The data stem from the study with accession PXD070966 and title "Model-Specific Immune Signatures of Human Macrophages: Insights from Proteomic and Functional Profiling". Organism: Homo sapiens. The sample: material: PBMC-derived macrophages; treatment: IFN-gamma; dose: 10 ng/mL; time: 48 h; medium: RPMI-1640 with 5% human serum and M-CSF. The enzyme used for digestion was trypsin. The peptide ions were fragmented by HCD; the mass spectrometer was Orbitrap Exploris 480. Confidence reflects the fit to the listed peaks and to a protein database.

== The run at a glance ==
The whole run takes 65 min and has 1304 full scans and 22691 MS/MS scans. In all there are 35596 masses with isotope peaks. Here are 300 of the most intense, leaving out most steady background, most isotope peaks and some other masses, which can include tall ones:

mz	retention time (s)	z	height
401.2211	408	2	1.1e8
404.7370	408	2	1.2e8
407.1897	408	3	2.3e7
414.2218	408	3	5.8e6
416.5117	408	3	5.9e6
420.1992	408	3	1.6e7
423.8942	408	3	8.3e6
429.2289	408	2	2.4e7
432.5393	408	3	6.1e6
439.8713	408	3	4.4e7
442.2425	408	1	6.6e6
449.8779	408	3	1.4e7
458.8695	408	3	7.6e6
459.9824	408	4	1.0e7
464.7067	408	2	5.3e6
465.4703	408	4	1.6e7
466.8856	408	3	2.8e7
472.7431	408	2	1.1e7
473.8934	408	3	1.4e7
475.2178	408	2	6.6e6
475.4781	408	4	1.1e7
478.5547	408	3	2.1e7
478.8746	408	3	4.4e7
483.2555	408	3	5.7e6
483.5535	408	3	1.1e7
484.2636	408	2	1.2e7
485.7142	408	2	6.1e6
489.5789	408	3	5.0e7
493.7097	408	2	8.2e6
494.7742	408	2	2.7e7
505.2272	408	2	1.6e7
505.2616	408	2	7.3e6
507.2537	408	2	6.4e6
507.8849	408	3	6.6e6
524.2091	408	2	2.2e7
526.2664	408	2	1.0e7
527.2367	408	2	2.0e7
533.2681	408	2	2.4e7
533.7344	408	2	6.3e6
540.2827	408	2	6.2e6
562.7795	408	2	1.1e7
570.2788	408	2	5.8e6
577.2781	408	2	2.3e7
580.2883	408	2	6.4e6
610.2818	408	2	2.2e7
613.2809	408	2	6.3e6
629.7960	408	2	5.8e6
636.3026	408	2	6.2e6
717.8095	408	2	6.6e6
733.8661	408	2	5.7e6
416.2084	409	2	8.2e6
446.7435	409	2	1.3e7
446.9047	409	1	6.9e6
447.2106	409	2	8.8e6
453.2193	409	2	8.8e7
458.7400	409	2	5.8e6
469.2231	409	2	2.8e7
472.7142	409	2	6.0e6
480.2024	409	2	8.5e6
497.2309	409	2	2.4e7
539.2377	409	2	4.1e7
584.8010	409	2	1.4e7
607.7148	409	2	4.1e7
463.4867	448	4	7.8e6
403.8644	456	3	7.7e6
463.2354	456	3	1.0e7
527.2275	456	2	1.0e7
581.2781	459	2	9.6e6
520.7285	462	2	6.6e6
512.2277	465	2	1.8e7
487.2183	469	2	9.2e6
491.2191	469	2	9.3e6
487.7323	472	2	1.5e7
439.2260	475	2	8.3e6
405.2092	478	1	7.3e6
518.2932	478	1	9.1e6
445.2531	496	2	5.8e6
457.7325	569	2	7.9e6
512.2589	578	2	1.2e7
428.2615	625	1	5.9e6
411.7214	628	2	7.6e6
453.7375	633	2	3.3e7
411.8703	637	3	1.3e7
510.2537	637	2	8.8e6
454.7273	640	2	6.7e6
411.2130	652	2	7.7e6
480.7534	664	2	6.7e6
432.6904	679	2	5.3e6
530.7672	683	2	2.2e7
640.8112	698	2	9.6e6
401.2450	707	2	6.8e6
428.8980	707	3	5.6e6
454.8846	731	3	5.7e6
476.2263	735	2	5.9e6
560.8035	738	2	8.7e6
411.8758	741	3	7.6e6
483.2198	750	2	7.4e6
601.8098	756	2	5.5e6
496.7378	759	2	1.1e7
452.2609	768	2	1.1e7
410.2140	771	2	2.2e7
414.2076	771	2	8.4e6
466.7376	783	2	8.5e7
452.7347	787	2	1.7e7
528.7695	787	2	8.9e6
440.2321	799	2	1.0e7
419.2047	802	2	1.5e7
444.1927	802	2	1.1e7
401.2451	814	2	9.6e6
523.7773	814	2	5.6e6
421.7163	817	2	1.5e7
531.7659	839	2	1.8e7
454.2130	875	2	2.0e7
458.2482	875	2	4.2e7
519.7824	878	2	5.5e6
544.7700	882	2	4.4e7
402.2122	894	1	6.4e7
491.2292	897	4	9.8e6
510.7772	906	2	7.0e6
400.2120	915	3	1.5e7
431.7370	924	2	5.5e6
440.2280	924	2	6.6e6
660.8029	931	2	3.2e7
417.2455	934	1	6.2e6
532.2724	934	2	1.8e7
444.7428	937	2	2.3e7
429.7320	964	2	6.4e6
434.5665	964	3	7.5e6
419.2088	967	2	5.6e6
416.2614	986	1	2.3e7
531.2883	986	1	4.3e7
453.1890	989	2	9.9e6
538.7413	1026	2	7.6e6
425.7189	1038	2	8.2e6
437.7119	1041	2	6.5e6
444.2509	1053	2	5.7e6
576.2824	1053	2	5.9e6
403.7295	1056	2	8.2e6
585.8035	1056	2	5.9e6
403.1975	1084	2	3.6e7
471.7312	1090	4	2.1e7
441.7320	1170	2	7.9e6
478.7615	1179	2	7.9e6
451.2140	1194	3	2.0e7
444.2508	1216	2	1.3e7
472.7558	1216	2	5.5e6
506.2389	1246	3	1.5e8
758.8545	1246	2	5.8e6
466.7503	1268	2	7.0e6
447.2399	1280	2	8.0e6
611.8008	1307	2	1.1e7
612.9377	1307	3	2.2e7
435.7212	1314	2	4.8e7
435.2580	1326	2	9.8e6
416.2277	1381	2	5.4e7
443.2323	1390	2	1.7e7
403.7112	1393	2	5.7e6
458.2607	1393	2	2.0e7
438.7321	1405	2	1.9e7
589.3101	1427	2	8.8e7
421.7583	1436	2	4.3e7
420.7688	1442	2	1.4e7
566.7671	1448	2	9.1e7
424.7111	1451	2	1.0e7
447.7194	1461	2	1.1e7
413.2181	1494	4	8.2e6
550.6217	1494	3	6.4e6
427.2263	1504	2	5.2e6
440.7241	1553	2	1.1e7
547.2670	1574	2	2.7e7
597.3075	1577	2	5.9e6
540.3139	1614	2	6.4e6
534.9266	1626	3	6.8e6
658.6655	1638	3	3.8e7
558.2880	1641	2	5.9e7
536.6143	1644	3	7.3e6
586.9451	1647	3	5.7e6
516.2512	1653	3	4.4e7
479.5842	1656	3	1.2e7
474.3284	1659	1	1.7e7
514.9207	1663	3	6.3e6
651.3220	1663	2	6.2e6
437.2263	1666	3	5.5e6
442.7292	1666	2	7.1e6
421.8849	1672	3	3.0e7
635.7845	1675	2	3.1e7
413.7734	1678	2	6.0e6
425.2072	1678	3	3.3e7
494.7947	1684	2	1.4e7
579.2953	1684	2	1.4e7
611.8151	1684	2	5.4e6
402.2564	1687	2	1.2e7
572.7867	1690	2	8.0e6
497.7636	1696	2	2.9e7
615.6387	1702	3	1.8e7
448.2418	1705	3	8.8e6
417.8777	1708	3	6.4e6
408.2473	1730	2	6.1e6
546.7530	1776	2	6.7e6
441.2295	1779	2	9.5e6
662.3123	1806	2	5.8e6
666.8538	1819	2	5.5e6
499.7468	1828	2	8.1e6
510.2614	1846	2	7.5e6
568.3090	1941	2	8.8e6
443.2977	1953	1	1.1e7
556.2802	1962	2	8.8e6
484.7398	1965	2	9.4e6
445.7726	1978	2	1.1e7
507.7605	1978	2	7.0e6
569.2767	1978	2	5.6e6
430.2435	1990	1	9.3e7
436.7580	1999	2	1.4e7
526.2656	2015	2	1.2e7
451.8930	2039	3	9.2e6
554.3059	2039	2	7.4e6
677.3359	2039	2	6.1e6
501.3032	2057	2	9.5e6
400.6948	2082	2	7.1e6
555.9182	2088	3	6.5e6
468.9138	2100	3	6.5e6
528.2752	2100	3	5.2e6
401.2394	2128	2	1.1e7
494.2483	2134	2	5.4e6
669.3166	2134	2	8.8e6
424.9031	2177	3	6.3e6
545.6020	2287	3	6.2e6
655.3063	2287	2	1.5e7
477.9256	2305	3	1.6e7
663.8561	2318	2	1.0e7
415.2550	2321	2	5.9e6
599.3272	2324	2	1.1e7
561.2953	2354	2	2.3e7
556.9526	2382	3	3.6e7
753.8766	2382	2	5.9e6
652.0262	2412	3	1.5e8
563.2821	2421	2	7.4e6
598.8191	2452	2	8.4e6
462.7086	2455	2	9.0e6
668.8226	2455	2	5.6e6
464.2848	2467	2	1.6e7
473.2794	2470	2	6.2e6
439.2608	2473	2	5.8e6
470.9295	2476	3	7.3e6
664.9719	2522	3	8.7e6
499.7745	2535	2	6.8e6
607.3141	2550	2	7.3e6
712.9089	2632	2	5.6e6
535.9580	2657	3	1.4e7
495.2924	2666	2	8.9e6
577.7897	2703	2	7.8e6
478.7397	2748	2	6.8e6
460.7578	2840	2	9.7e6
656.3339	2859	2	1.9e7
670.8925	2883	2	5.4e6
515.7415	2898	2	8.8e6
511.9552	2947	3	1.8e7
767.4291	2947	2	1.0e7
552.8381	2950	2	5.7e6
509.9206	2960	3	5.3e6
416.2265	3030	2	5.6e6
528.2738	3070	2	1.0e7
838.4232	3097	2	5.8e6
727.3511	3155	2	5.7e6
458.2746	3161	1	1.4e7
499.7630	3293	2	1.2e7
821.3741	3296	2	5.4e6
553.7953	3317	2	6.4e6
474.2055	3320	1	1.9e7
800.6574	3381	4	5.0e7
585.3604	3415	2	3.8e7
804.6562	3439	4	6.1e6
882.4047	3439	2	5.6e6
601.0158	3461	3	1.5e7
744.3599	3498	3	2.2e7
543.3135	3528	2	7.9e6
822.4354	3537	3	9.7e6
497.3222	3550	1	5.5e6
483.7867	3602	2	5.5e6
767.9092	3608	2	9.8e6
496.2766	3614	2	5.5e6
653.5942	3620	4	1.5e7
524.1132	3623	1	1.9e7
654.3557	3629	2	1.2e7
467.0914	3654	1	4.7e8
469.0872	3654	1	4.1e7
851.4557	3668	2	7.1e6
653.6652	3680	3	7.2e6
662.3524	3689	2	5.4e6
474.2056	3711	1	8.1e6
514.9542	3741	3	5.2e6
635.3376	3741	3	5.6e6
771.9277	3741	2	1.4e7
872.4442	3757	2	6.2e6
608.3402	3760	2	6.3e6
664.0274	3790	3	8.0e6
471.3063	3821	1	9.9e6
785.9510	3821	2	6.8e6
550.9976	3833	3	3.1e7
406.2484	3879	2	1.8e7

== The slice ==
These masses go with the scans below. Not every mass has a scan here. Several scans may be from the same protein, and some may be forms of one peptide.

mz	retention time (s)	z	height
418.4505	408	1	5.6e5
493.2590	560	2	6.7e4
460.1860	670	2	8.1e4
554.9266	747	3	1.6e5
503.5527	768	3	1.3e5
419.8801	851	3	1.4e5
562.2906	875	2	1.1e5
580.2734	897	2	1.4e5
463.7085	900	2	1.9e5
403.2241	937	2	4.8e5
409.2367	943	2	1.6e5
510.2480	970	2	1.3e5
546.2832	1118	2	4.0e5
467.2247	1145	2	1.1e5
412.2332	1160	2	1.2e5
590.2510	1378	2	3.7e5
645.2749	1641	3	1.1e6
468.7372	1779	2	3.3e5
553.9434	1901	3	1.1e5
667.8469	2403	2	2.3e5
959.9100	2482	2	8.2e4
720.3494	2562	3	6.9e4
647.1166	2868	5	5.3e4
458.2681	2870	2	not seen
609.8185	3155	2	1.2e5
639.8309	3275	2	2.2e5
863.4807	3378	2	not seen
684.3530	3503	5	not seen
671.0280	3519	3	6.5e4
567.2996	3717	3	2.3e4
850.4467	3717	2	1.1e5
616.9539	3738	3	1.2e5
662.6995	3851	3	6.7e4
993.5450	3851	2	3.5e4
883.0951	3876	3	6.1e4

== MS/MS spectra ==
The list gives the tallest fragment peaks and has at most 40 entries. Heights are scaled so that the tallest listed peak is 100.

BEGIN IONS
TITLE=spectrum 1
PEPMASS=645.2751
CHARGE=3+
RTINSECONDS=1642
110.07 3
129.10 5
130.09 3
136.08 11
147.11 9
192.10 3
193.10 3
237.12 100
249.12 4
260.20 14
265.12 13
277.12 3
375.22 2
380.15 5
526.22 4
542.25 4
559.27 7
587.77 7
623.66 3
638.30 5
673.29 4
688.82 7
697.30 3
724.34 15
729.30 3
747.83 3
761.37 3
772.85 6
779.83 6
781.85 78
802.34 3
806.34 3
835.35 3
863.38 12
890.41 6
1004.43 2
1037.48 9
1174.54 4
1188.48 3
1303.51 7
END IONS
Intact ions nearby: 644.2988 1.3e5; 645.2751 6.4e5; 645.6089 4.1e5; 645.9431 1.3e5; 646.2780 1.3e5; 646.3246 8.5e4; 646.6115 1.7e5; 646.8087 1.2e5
Suggested sequence: TYDATTH(ox)FETTC(cam)DDIK, outside chance, 35%
Explained peaks:
- 110.07: immonium H
- 129.10: y1-H2O
- 130.09: y1-NH3
- 136.08: immonium Y
- 147.11: y1
- 237.12: a2
- 249.12: internal FE-CO
- 260.20: y2
- 265.12: b2
- 277.12: internal FE
- 375.22: y3
- 380.15: b3
- 835.35: y14(2+)

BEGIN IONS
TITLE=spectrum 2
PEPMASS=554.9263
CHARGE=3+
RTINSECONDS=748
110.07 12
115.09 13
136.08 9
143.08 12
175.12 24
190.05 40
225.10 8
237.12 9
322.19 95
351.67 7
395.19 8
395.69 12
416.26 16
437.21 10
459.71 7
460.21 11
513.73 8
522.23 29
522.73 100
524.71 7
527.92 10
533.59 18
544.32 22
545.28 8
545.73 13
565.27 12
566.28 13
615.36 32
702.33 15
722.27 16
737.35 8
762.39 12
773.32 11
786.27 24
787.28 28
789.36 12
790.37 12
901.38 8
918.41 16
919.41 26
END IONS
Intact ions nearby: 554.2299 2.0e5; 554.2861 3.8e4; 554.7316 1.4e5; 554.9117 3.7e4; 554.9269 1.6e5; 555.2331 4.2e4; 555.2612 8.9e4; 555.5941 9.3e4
Suggested sequence: AADHYSQQM(ox)AQQLR, secure, 99%
Explained peaks:
- 110.07: immonium H
- 115.09: a2
- 136.08: immonium Y
- 143.08: b2
- 175.12: y1
- 416.26: y3
- 437.21: y7-NH3(2+)
- 524.71: b9(2+)
- 533.59: parent-CH4SO(3+)
- 544.32: y4
- 615.36: y5
- 762.39: y6
- 773.32: b7
- 901.38: b8

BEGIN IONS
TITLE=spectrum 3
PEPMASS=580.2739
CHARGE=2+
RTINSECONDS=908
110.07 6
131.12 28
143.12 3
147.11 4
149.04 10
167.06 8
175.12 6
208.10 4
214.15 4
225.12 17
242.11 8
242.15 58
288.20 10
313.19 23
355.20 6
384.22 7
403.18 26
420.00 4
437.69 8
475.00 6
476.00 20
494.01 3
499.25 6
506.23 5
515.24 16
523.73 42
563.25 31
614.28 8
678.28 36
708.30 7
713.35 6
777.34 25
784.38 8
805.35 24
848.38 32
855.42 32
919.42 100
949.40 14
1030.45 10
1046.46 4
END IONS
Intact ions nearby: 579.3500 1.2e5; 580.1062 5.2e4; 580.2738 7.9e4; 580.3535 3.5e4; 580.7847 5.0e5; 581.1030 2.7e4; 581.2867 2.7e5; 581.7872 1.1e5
Suggested sequence: IPGSPPESM(diox)GR, probable, 85%
Explained peaks:
- 175.12: y1
- 242.11: internal PGS
- 355.20: b4
- 403.18: y7(2+)
- 437.69: y8-H2O(2+)
- 523.73: y10(2+)
- 708.30: y6
- 805.35: y7
- 949.40: y9
- 1046.46: y10

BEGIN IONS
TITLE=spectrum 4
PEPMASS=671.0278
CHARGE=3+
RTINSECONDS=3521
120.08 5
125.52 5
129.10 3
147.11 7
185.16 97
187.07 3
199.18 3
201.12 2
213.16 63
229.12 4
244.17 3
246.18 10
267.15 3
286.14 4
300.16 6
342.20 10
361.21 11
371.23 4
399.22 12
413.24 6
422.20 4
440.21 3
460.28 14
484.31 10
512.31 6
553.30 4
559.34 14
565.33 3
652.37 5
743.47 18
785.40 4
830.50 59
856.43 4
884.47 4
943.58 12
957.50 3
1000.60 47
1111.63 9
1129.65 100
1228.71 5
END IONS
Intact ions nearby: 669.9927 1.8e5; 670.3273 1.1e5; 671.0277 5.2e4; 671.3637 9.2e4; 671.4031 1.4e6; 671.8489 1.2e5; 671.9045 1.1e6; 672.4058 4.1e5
Suggested sequence: IPNIYAIGDVVAGP(ox)M(ox)LAHK, outside chance, 20%; else IPNIYAIGDVVAGPM(ox)LAH(ox)K, outside chance, 15%
Localization is not certain.
Explained peaks, taking the likeliest candidate:
- 129.10: y1-H2O
- 147.11: y1
- 267.15: y2-NH3
- 785.40: y7
- 856.43: y8
- 957.50: b9

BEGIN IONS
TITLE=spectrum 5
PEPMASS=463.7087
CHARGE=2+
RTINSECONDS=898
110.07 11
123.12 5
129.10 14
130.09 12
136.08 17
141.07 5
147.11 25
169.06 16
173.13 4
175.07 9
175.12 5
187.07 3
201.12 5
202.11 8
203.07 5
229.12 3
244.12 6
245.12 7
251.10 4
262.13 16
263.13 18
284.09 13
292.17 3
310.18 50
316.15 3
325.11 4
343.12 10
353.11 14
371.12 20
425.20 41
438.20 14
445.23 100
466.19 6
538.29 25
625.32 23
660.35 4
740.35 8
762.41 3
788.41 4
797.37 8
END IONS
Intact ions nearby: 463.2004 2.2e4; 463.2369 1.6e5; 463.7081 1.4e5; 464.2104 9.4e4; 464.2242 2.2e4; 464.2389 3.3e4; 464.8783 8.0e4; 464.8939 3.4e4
Suggested sequence: EGDSLDYK, secure, 99%
Explained peaks:
- 129.10: y1-H2O
- 130.09: y1-NH3
- 136.08: immonium Y
- 147.11: y1
- 169.06: b2-H2O
- 173.13: internal SL-CO
- 175.07: internal DS-CO
- 187.07: b2
- 201.12: internal SL
- 203.07: internal DS
- 229.12: internal LD
- 284.09: b3-H2O
- 292.17: y2-H2O
- 310.18: y2
- 316.15: internal DSL
- 371.12: b4-H2O
- 425.20: y3
- 538.29: y4
- 625.32: y5
- 740.35: y6
- 797.37: y7

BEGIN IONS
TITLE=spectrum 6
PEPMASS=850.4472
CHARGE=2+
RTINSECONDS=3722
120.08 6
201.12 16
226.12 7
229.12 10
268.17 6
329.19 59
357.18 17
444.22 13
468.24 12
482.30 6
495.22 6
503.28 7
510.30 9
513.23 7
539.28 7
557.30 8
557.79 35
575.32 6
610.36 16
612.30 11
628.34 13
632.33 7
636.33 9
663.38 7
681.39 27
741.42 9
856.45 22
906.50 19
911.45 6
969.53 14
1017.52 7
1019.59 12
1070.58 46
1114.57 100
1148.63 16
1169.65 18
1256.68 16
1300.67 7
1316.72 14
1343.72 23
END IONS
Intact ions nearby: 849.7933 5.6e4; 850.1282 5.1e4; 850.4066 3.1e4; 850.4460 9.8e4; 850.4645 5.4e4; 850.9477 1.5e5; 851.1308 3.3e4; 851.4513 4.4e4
Suggested sequence: DLQSSVTLDLALDPGR, secure, 99%
Explained peaks:
- 201.12: a2
- 229.12: b2
- 329.19: y3
- 357.18: b3
- 444.22: y4
- 513.23: b5-H2O
- 557.30: y5
- 612.30: b6-H2O
- 628.34: y6
- 741.42: y7
- 856.45: y8
- 969.53: y9
- 1070.58: y10
- 1169.65: y11
- 1256.68: b12
- 1343.72: y13

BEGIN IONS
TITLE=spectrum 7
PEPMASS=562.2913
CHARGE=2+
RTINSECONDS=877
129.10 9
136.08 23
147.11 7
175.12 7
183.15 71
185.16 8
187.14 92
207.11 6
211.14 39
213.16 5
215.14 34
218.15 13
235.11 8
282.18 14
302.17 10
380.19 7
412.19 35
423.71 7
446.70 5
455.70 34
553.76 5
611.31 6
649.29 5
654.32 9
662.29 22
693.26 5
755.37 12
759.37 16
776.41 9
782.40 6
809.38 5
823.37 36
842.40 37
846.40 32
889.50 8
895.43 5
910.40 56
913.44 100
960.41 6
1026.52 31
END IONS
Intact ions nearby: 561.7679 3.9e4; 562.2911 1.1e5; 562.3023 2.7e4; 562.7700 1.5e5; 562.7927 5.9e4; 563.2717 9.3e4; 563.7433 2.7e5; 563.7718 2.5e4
Suggested sequence: PLASTTQYSR, secure, 99%
Explained peaks:
- 136.08: immonium Y
- 175.12: y1
- 183.15: a2
- 211.14: b2
- 282.18: b3
- 654.32: y5
- 755.37: y6
- 842.40: y7
- 895.43: y8-H2O
- 913.44: y8
- 1026.52: y9

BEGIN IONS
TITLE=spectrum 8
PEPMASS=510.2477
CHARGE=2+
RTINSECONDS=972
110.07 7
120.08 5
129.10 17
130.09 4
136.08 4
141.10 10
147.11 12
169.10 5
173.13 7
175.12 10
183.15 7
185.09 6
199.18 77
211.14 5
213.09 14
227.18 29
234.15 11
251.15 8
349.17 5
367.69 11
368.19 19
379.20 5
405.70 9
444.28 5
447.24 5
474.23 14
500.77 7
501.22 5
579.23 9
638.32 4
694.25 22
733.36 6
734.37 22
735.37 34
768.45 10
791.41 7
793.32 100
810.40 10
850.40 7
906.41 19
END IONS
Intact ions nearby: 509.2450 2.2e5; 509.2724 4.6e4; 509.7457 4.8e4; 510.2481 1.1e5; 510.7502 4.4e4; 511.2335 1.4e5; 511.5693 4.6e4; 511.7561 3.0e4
Suggested sequence: IIVDDDDSK, secure, 99%
Explained peaks:
- 129.10: y1-H2O
- 130.09: y1-NH3
- 147.11: y1
- 199.18: a2
- 227.18: b2
- 234.15: y2
- 349.17: y3
- 579.23: y5
- 694.25: y6
- 793.32: y7
- 906.41: y8

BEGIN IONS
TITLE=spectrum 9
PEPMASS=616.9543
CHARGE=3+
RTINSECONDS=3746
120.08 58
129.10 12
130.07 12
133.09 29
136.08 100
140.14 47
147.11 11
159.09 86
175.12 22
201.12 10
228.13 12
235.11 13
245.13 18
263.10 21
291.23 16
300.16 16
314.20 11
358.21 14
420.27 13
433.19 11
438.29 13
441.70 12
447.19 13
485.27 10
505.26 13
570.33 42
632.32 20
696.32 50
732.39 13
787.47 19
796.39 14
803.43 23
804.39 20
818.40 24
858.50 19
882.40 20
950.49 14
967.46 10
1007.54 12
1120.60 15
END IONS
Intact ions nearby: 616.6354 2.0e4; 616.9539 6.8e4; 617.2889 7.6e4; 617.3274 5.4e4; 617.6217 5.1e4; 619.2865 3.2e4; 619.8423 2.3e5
Suggested sequence: ADLM(ox)PFLYWNMM(diox)LR, outside chance, 20%; else ADLM(ox)PFLYWNM(diox)MLR, outside chance, 20%
Localization is not certain.
Explained peaks, taking the likeliest candidate:
- 120.08: immonium F
- 136.08: immonium Y
- 159.09: immonium W
- 175.12: y1
- 245.13: internal PF
- 300.16: b3
- 358.21: internal PFL
- 433.19: y6-NH3(2+)
- 441.70: y6(2+)
- 447.19: b4
- 696.32: y5
- 804.39: b7
- 882.40: y6
- 967.46: b8

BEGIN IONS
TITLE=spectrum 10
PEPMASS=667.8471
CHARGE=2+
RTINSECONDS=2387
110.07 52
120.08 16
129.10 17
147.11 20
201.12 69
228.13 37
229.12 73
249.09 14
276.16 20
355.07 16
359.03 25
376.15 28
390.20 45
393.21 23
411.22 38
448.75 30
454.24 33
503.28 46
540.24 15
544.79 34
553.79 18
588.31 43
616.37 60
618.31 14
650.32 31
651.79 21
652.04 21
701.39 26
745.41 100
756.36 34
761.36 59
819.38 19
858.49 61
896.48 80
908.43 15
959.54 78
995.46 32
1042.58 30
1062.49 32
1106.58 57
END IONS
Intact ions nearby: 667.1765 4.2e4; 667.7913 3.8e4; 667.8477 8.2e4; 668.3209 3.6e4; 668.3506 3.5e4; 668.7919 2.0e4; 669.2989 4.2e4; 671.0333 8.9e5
Suggested sequence: VEM(ox)TLEILNEK, secure, 99%
Explained peaks:
- 129.10: y1-H2O
- 147.11: y1
- 201.12: a2
- 228.13: internal LN
- 229.12: b2
- 249.09: internal M(ox)T
- 276.16: y2
- 376.15: b3
- 390.20: y3
- 503.28: y4
- 544.79: y9-H2O(2+)
- 553.79: y9(2+)
- 616.37: y5
- 618.31: y10(2+)
- 745.41: y6
- 858.49: y7
- 959.54: y8
- 1042.58: y9-CH4SO
- 1106.58: y9

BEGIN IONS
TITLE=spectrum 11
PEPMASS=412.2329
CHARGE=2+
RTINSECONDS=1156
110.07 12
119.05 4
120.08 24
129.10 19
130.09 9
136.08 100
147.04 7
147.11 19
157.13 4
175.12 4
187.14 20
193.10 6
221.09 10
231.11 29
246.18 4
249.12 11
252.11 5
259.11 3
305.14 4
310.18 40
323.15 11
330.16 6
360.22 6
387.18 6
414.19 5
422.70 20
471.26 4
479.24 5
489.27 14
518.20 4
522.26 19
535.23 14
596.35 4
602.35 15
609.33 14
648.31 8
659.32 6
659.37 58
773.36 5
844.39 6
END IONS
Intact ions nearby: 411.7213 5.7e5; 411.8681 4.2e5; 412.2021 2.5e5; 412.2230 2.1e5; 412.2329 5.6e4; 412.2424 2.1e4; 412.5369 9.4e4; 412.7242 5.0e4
Suggested sequence: TISVIM(diox)K, uncertain, 40%
Explained peaks:
- 129.10: y1-H2O
- 130.09: y1-NH3
- 147.11: y1
- 187.14: a2
- 609.33: y5

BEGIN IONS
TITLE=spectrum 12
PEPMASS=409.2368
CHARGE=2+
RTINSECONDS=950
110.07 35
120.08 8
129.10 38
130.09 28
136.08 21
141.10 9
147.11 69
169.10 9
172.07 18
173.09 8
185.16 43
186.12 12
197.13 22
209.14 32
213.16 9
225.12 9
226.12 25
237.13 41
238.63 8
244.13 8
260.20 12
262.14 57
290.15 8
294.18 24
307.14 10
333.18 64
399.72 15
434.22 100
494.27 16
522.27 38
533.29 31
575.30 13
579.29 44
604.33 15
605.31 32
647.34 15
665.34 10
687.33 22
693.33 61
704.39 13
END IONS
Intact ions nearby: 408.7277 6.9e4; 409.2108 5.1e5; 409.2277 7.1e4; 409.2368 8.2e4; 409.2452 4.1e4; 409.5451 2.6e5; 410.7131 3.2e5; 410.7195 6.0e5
Suggested sequence: LVDTIEK, probable, 85%
Explained peaks:
- 129.10: y1-H2O
- 130.09: y1-NH3
- 147.11: y1
- 185.16: a2
- 213.16: b2
- 237.13: y4-NH3(2+)
- 605.31: y5
- 704.39: y6
Probably co-isolated: HVGDLGNVTADK/3 at m/z 409.21, with y2 262.14, y3 333.18, y4 434.22, b5 522.27, y5 533.29, b6 579.29, y6 647.34, b7 693.33

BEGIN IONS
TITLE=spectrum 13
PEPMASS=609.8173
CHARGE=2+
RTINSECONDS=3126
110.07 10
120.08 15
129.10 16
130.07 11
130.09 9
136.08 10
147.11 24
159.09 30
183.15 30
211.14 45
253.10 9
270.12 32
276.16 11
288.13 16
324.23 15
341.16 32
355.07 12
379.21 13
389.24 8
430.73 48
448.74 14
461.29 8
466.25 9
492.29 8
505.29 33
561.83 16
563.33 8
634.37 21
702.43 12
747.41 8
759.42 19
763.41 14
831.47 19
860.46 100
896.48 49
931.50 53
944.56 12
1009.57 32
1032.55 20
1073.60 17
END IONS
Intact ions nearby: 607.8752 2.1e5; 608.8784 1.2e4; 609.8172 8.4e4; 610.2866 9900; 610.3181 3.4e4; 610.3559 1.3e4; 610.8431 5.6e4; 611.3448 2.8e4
Suggested sequence: WTAPEAALFGR, secure, 99%
Explained peaks:
- 120.08: immonium F
- 159.09: immonium W
- 270.12: b2-H2O
- 288.13: b2
- 341.16: b3-H2O
- 379.21: y3
- 430.73: y8(2+)
- 466.25: y9(2+)
- 492.29: y4
- 563.33: y5
- 634.37: y6
- 763.41: y7
- 860.46: y8
- 931.50: y9
- 1032.55: y10

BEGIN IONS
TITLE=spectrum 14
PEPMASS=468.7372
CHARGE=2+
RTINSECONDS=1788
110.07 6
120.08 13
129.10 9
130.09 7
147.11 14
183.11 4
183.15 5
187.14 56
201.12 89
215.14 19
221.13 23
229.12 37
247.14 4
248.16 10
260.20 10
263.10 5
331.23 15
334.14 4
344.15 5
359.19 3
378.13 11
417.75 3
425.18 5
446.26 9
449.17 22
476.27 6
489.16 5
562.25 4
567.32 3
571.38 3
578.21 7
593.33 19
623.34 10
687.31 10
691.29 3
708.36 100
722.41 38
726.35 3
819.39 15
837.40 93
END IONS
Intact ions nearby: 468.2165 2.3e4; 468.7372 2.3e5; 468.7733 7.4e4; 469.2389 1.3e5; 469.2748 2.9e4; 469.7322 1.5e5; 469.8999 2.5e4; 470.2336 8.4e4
Suggested sequence: VEDFDALK, secure, 99%
Explained peaks:
- 120.08: immonium F
- 129.10: y1-H2O
- 130.09: y1-NH3
- 147.11: y1
- 201.12: a2
- 229.12: b2
- 260.20: y2
- 263.10: internal DF
- 331.23: y3
- 334.14: internal FDA
- 344.15: b3
- 378.13: internal DFD
- 446.26: y4
- 449.17: internal DFDA
- 593.33: y5
- 708.36: y6
- 819.39: y7-H2O
- 837.40: y7

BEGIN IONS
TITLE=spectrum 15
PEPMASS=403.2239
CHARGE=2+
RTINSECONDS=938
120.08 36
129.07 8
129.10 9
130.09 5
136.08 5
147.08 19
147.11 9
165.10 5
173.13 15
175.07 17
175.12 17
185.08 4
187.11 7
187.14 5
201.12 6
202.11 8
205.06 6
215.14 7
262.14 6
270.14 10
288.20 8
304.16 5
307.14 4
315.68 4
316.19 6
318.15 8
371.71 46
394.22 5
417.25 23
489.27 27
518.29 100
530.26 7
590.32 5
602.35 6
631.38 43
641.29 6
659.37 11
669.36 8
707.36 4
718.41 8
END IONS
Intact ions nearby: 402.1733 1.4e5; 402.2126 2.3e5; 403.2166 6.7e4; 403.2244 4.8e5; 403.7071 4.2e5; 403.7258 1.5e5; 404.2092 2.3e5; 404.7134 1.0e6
Suggested sequence: SSITLER, secure, 99%
Explained peaks:
- 147.08: a2
- 173.13: internal SI-CO
- 175.07: b2
- 175.12: y1
- 187.14: internal IT-CO
- 201.12: internal SI
- 215.14: internal IT
- 270.14: b3-H2O
- 304.16: y2
- 316.19: y5(2+)
- 394.22: parent-H2O(2+)
- 417.25: y3
- 518.29: y4
- 631.38: y5
- 718.41: y6
Probably co-isolated: M(ox)GIGGLDK/2 at m/z 403.71, with y1 147.11, b2 205.06, y2 262.14, b3 318.15, y5 489.27, y6 602.35, y7 659.37

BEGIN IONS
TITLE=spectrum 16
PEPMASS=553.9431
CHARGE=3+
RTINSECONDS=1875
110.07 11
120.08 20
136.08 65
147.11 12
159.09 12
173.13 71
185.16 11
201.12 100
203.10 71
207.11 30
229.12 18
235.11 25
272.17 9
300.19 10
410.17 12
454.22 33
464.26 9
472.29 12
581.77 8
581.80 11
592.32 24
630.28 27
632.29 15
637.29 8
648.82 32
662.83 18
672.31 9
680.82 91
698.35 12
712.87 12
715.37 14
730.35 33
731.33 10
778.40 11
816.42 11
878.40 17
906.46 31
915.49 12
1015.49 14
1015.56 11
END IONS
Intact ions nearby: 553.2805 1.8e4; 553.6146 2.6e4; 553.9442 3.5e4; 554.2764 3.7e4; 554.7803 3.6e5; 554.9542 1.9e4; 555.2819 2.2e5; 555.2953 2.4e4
Suggested sequence: SIVPTM(ox)HYQDSLPR, secure, 99%
Explained peaks:
- 110.07: immonium H
- 136.08: immonium Y
- 173.13: a2
- 201.12: b2
- 272.17: y2
- 300.19: b3
- 454.22: y11(3+)
- 472.29: y4
- 581.77: y9(2+)
- 632.29: y10(2+)
- 648.82: y11-CH4SO(2+)
- 680.82: y11(2+)
- 698.35: y12-CH4SO(2+)
- 715.37: y6
- 730.35: y12(2+)
- 1015.49: y8

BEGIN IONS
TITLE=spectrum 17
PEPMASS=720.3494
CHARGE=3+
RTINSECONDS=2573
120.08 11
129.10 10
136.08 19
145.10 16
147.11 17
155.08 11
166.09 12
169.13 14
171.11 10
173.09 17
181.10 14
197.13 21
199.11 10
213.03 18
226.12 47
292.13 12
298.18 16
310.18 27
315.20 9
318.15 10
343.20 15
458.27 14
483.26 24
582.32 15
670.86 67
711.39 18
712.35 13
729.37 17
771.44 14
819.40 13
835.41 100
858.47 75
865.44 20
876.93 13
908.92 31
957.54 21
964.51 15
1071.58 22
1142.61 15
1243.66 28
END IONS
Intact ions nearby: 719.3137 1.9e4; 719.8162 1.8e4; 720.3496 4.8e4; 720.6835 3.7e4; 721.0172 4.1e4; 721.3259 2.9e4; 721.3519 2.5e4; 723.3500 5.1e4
Suggested sequence: ATAVM(ox)PDGQFK(cam)DISLSDYK, outside chance, 35%
Explained peaks:
- 120.08: immonium F
- 129.10: y1-H2O
- 136.08: immonium Y
- 145.10: a2
- 147.11: y1
- 155.08: b2-H2O
- 173.09: b2
- 226.12: b3-H2O
- 310.18: y2
- 315.20: a4
- 318.15: internal AVM(ox)
- 343.20: b4
- 712.35: y6
- 729.37: y12(2+)
- 835.41: y14(2+)
- 876.93: y15-CH4SO(2+)
- 908.92: y15(2+)

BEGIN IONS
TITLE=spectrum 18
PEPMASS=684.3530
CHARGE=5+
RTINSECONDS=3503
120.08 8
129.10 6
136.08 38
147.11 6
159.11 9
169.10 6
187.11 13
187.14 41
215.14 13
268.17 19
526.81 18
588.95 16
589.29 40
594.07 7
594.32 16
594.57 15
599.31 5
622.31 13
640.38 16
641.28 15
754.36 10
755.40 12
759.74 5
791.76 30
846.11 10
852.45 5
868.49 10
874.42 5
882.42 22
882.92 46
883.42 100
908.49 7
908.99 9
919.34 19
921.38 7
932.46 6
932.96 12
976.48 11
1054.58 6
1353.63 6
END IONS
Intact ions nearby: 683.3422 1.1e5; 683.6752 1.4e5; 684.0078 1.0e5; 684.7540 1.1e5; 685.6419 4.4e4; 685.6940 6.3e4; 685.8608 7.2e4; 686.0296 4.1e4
Suggested sequence: LPEADDIQYPSM(ox)LLLTADHDDRVVPLHSLK, uncertain, 60%
Explained peaks:
- 129.10: y1-H2O
- 136.08: immonium Y
- 147.11: y1
- 641.28: b6
- 754.36: b7
- 791.76: y21(3+)
- 846.11: y22(3+)
- 882.42: b8
- 908.49: y16(2+)
- 908.99: y16(2+)+i

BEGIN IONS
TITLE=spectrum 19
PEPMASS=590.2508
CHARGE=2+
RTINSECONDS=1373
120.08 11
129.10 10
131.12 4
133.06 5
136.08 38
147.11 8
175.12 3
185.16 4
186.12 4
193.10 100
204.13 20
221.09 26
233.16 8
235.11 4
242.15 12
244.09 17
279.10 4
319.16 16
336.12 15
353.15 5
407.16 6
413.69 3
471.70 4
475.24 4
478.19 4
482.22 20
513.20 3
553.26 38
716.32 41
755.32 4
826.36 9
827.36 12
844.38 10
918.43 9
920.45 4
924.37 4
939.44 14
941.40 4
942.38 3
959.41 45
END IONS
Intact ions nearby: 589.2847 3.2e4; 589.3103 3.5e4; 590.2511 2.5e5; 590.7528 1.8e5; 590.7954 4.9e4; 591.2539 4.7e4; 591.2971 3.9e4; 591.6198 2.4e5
Suggested sequence: DHTAGPHC(cam)ER, probable, 85%
Explained peaks:
- 175.12: y1
- 413.69: y7(2+)
- 716.32: b7
- 755.32: y6
- 826.36: y7

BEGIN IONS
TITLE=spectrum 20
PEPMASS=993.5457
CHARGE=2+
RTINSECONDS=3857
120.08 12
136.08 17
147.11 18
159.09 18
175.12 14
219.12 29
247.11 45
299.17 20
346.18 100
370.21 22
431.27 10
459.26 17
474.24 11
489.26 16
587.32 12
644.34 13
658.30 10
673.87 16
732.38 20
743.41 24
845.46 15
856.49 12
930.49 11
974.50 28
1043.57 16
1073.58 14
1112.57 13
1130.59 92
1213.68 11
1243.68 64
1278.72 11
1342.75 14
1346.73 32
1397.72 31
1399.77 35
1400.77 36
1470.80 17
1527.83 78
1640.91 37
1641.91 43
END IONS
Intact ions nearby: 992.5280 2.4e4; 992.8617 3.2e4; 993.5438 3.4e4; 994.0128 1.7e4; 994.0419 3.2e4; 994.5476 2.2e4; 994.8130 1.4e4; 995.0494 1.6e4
Suggested sequence: M(ox)VVIGAGVIGVELGSVWQR, secure, 99%
Explained peaks:
- 159.09: immonium W
- 175.12: y1
- 219.12: a2
- 247.11: b2
- 299.17: internal IGAG
- 346.18: b3
- 431.27: a4
- 459.26: b4
- 489.26: y3
- 587.32: b6
- 644.34: b7
- 732.38: y6
- 743.41: b8
- 845.46: y7
- 856.49: b9
- 974.50: y8
- 1073.58: y9
- 1112.57: y10-H2O
- 1130.59: y10
- 1243.68: y11
- 1342.75: y12
- 1399.77: y13
- 1400.77: y13+i
- 1470.80: y14
- 1527.83: y15
- 1640.91: y16
- 1641.91: y16+i

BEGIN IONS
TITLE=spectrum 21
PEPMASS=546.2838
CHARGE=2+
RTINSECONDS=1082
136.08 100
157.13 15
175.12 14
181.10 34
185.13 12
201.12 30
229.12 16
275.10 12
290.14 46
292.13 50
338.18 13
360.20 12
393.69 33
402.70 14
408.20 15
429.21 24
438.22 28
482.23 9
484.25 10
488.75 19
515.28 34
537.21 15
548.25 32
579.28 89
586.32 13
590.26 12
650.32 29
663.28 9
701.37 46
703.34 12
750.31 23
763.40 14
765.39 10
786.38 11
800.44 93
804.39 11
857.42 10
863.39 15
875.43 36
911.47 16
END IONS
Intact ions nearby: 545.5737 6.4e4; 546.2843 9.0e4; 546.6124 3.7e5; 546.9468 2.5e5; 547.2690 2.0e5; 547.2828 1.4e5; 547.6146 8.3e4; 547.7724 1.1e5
Suggested sequence: YQVNNLGQR, secure, 99%
Explained peaks:
- 136.08: immonium Y
- 175.12: y1
- 275.10: b2-NH3
- 292.13: b2
- 360.20: y3
- 701.37: y6
- 800.44: y7
- 911.47: y8-NH3
Probably co-isolated: EVLSDPEM(ox)R/2 at m/z 546.26, with b2 229.12, y4 548.25, y5 663.28, y6 750.31, y7 863.39

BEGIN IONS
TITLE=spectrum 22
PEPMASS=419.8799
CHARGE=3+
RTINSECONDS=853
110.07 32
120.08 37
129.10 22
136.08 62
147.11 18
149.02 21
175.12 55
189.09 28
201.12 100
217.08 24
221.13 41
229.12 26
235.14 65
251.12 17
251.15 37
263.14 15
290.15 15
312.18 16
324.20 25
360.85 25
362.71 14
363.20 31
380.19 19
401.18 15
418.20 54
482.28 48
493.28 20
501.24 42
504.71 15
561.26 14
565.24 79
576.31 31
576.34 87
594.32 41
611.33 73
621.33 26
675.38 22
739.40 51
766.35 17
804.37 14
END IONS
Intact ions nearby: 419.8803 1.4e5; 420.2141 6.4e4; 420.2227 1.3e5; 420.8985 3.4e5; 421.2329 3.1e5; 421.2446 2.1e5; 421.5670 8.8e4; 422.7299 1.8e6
Suggested sequence: LHELTVM(ox)QDR, secure, 99%
Explained peaks:
- 110.07: immonium H
- 175.12: y1
- 251.15: b2
- 290.15: y2
- 380.19: b3
- 401.18: y3-NH3
- 418.20: y3
- 493.28: b4
- 501.24: y4-CH4SO
- 565.24: y4
- 576.31: b5-H2O
- 594.32: b5
- 675.38: b6-H2O

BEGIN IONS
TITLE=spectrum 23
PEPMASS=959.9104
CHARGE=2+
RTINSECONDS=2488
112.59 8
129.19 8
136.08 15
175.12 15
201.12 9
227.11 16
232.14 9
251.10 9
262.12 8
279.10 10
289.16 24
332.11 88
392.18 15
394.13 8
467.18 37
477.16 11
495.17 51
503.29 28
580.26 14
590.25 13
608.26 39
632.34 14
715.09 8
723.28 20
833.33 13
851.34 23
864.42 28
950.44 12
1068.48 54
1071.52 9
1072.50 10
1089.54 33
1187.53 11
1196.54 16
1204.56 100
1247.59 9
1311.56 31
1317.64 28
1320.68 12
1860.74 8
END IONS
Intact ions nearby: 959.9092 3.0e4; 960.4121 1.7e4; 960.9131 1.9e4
Suggested sequence: TDDYLDQP(ox)C(cam)YETINR, favoured, 75%
Explained peaks:
- 136.08: immonium Y
- 175.12: y1
- 251.10: internal DY-CO
- 279.10: internal DY
- 289.16: y2
- 332.11: b3
- 392.18: internal DYL
- 394.13: internal DDY
- 467.18: a4
- 477.16: b4-H2O
- 495.17: b4
- 503.29: y4
- 580.26: a5
- 590.25: b5-H2O
- 608.26: b5
- 632.34: y5
- 723.28: b6
- 833.33: b7-H2O
- 851.34: b7
- 1068.48: y8
- 1196.54: y9
- 1311.56: y10

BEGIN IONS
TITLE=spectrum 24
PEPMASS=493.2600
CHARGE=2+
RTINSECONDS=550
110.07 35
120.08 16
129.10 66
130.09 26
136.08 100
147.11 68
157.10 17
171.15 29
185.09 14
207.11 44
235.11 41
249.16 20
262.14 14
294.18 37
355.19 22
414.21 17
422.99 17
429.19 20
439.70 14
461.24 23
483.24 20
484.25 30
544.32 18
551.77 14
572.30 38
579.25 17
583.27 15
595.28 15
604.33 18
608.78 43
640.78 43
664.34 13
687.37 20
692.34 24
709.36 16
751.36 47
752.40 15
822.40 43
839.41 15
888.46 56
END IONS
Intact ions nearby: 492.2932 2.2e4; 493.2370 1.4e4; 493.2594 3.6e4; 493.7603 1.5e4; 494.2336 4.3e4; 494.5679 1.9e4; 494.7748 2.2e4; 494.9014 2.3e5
Suggested sequence: PSQEHIFK, probable, 95%
Explained peaks:
- 110.07: immonium H
- 120.08: immonium F
- 129.10: y1-H2O
- 130.09: y1-NH3
- 147.11: y1
- 157.10: a2
- 185.09: b2
- 294.18: y2
- 484.25: parent-H2O(2+)
- 544.32: y4
- 579.25: b5
- 664.34: a6
- 692.34: b6
- 839.41: b7
- 888.46: y7

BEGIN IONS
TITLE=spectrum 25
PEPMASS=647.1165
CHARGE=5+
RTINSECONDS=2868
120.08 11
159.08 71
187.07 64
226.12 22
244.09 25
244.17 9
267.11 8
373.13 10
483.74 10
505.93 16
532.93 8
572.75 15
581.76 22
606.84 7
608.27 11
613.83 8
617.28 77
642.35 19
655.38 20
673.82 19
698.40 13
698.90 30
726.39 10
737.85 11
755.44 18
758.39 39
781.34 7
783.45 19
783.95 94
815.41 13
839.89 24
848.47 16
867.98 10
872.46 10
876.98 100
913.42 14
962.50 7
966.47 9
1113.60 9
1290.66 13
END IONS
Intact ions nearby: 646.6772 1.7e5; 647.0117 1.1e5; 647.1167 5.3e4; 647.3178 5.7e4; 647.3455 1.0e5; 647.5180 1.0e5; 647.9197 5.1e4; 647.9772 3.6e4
Suggested sequence: EHSSLGHADLDALQQNPQPLIFHM(ox)EM(ox)LK, probable, 90%
Explained peaks:
- 120.08: immonium F
- 267.11: b2
- 505.93: y12(3+)
- 572.75: b11-H2O(2+)
- 581.76: b11(2+)
- 608.27: b12-H2O(2+)
- 617.28: b12(2+)
- 673.82: b13(2+)
- 726.39: y12-CH4SO(2+)
- 737.85: b14(2+)
- 758.39: y12(2+)
- 815.41: y13(2+)
- 1290.66: y10

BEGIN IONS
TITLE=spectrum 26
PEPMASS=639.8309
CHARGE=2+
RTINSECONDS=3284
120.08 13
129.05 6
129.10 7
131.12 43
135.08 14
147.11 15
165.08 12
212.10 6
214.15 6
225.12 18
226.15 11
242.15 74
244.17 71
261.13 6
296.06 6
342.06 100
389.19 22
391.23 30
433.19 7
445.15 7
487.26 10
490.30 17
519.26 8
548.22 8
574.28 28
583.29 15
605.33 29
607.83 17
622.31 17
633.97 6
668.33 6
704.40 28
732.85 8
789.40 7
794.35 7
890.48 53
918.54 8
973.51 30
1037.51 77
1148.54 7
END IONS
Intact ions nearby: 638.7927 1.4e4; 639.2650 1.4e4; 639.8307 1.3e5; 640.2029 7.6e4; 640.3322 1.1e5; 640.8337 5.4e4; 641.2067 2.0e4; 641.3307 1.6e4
Suggested sequence: LQM(ox)WVDVFPK, secure, 99%
Explained peaks:
- 120.08: immonium F
- 129.10: y1-H2O
- 147.11: y1
- 214.15: a2
- 225.12: b2-NH3
- 226.15: y2-H2O
- 242.15: b2
- 244.17: y2
- 389.19: b3
- 391.23: y3
- 433.19: internal M(ox)WV
- 487.26: y8-CH4SO(2+)
- 490.30: y4
- 519.26: y8(2+)
- 548.22: internal M(ox)WVD
- 574.28: y9-H2O(2+)
- 583.29: y9(2+)
- 605.33: y5
- 607.83: parent-CH4SO(2+)
- 704.40: y6
- 890.48: y7
- 973.51: y8-CH4SO
- 1037.51: y8
- 1148.54: y9-NH3

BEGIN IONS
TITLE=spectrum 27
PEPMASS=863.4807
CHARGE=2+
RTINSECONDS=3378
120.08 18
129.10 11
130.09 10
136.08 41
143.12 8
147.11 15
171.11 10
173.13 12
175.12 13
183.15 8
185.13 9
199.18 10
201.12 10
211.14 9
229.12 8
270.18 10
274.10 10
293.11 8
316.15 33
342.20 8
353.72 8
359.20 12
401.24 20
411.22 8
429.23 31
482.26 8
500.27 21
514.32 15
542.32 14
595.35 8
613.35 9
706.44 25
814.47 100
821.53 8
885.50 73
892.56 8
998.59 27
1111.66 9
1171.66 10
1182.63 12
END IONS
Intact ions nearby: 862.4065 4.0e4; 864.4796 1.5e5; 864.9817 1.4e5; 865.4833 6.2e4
Suggested sequence: no reliable match

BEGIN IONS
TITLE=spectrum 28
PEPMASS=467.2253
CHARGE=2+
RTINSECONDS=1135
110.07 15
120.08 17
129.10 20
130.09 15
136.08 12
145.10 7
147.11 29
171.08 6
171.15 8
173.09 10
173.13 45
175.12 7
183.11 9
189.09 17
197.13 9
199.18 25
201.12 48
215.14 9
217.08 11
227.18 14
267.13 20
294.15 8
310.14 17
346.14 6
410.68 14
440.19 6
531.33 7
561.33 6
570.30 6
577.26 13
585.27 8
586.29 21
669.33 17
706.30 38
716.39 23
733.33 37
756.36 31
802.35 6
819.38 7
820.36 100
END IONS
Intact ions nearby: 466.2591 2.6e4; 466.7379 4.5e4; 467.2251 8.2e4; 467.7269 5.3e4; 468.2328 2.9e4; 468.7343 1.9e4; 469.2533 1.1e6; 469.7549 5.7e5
Suggested sequence: LSM(ox)YLM(diox)K, probable, 90%
Explained peaks:
- 129.10: y1-H2O
- 130.09: y1-NH3
- 136.08: immonium Y
- 147.11: y1
- 173.13: a2
- 183.11: b2-H2O
- 201.12: b2
- 310.14: y2
- 410.68: y6(2+)
- 440.19: internal YLM(diox)
- 586.29: y4
- 669.33: y5-CH4SO
- 733.33: y5
- 756.36: y6-CH4SO
- 802.35: y6-H2O
- 820.36: y6

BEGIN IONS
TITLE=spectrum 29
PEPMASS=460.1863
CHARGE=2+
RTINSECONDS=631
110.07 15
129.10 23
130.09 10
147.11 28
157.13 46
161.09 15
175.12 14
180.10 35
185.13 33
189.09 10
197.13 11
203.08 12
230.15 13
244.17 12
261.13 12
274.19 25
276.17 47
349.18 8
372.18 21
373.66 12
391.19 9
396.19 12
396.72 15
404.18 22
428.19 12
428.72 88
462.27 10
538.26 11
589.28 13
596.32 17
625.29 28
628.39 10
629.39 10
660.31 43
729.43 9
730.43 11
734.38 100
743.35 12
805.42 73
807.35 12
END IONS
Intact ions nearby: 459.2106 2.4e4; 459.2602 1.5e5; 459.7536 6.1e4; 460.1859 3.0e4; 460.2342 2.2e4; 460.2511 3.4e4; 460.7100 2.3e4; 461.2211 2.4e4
Suggested sequence: M(ox)M(ox)SFDTR, probable, 90%
Explained peaks:
- 175.12: y1
- 276.17: y2
- 391.19: y3
- 428.19: parent-CH4SO(2+)
- 538.26: y4
- 625.29: y5

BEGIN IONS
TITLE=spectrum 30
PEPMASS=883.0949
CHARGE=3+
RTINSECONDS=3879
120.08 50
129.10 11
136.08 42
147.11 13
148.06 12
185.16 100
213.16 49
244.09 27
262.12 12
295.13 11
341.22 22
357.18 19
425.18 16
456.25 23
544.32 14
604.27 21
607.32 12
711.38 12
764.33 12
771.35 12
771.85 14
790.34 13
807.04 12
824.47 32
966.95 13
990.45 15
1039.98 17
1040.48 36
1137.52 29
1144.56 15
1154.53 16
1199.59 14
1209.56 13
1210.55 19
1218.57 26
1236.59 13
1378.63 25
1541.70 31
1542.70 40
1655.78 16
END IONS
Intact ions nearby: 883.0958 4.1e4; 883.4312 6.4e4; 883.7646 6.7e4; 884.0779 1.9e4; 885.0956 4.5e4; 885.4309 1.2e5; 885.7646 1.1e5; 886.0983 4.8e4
Suggested sequence: IVQDIFNYIYSM(ox)DENLEFHIK, probable, 90%
Explained peaks:
- 120.08: immonium F
- 129.10: y1-H2O
- 136.08: immonium Y
- 147.11: y1
- 185.16: a2
- 213.16: b2
- 244.09: internal QD
- 262.12: internal FN
- 341.22: b3
- 357.18: internal QDI
- 425.18: internal FNY
- 456.25: b4
- 544.32: y4
- 771.35: y12(2+)
- 771.85: y12(2+)+i
- 1039.98: y16(2+)
- 1040.48: y16(2+)+i
- 1144.56: y9
- 1209.56: y19-NH3(2+)
- 1378.63: y11
- 1541.70: y12
- 1542.70: y12+i

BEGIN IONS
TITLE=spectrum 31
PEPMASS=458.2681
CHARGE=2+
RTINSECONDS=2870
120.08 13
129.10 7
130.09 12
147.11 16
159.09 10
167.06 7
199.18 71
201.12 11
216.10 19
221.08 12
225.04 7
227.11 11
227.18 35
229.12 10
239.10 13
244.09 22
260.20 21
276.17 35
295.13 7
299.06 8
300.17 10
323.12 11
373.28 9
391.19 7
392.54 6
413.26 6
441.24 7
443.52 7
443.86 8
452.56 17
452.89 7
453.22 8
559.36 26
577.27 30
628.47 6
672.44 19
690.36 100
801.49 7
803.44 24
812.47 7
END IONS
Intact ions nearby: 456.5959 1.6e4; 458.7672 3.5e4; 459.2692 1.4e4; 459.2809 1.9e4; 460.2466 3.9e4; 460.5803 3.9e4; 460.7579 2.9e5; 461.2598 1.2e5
Suggested sequence: NEIWLLK, secure, 99%
Explained peaks:
- 129.10: y1-H2O
- 130.09: y1-NH3
- 147.11: y1
- 159.09: immonium W
- 216.10: a2
- 244.09: b2
- 260.20: y2
- 373.28: y3
- 413.26: internal IWL
- 559.36: y4
- 672.44: y5
- 801.49: y6

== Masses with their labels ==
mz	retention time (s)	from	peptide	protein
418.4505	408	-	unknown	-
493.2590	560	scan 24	PSQEHIFK	ITGAX
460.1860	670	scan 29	M(ox)M(ox)SFDTR	GNA13
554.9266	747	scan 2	AADHYSQQM(ox)AQQLR	GBP4
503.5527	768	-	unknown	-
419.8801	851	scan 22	LHELTVM(ox)QDR	KIF5B
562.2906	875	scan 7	PLASTTQYSR	MYOF (or a close relative)
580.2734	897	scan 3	IPGSPPESM(diox)GR	GDI2
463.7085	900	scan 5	EGDSLDYK	ITGAX
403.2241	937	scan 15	SSITLER	FGR
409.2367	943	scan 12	LVDTIEK	GBP4
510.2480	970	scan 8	IIVDDDDSK	SPG21
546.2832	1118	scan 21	YQVNNLGQR	ITGAX
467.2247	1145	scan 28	LSM(ox)YLM(diox)K	SQOR
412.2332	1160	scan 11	TISVIM(diox)K (only a guess)	SQOR, if the peptide is right
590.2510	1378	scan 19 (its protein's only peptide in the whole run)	DHTAGPHC(cam)ER	LAMC3 (rests on one peptide)
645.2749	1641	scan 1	TYDATTH(ox)FETTC(cam)DDIK (only a guess)	GDI2, if the peptide is right
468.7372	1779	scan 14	VEDFDALK	ITGAX
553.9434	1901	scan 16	SIVPTM(ox)HYQDSLPR	CPT2
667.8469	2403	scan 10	VEM(ox)TLEILNEK	MYOF
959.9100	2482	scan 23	TDDYLDQP(ox)C(cam)YETINR (uncertain)	GDI2, if the peptide is right
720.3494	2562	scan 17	ATAVM(ox)PDGQFK(cam)DISLSDYK (only a guess)	PRDX1, if the peptide is right
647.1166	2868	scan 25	EHSSLGHADLDALQQNPQPLIFHM(ox)EM(ox)LK	AIP
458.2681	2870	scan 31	NEIWLLK	HEBP1
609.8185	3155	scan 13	WTAPEAALFGR	FGR
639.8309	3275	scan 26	LQM(ox)WVDVFPK	MYOF
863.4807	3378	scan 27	unknown	-
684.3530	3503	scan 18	LPEADDIQYPSM(ox)LLLTADHDDRVVPLHSLK (uncertain)	PREP, if the peptide is right
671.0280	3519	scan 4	IPNIYAIGDVVAGP(ox)M(ox)LAHK (only a guess)	DLD, if the peptide is right
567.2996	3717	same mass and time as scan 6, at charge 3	DLQSSVTLDLALDPGR	ITGAX
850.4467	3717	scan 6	DLQSSVTLDLALDPGR	ITGAX
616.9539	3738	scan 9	ADLM(ox)PFLYWNMM(diox)LR (only a guess)	SQOR, if the peptide is right
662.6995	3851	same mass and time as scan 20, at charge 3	M(ox)VVIGAGVIGVELGSVWQR	DLD
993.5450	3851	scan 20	M(ox)VVIGAGVIGVELGSVWQR	DLD
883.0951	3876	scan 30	IVQDIFNYIYSM(ox)DENLEFHIK	KIF5B

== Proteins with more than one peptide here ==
- Scans 2 and 12: 2 peptides of Guanylate-binding protein 4 (GBP4, Q96PP9). These scans cover residues 345-358 and 398-404 of its 640 residues.
- Scans 5, 6, 14, 21 and 24: 5 peptides of Integrin alpha-X (ITGAX, P20702). These scans cover residues 263-270, 308-323, 670-685 and 955-963 of its 1163 residues.
- Scans 7, 10 and 26: 3 peptides of Myoferlin (MYOF, Q9NZM1). These scans cover residues 612-621, 1760-1769 and 1966-1976 of its 2061 residues. 1 of the peptides could also come from a close relative.
- Scans 13 and 15: 2 peptides of Tyrosine-protein kinase Fgr (FGR, P09769). These scans cover residues 261-267 and 424-434 of its 529 residues.
- Scans 22 and 30: 2 peptides of Kinesin-1 heavy chain (KIF5B, P33176). These scans cover residues 111-131 and 765-774 of its 963 residues.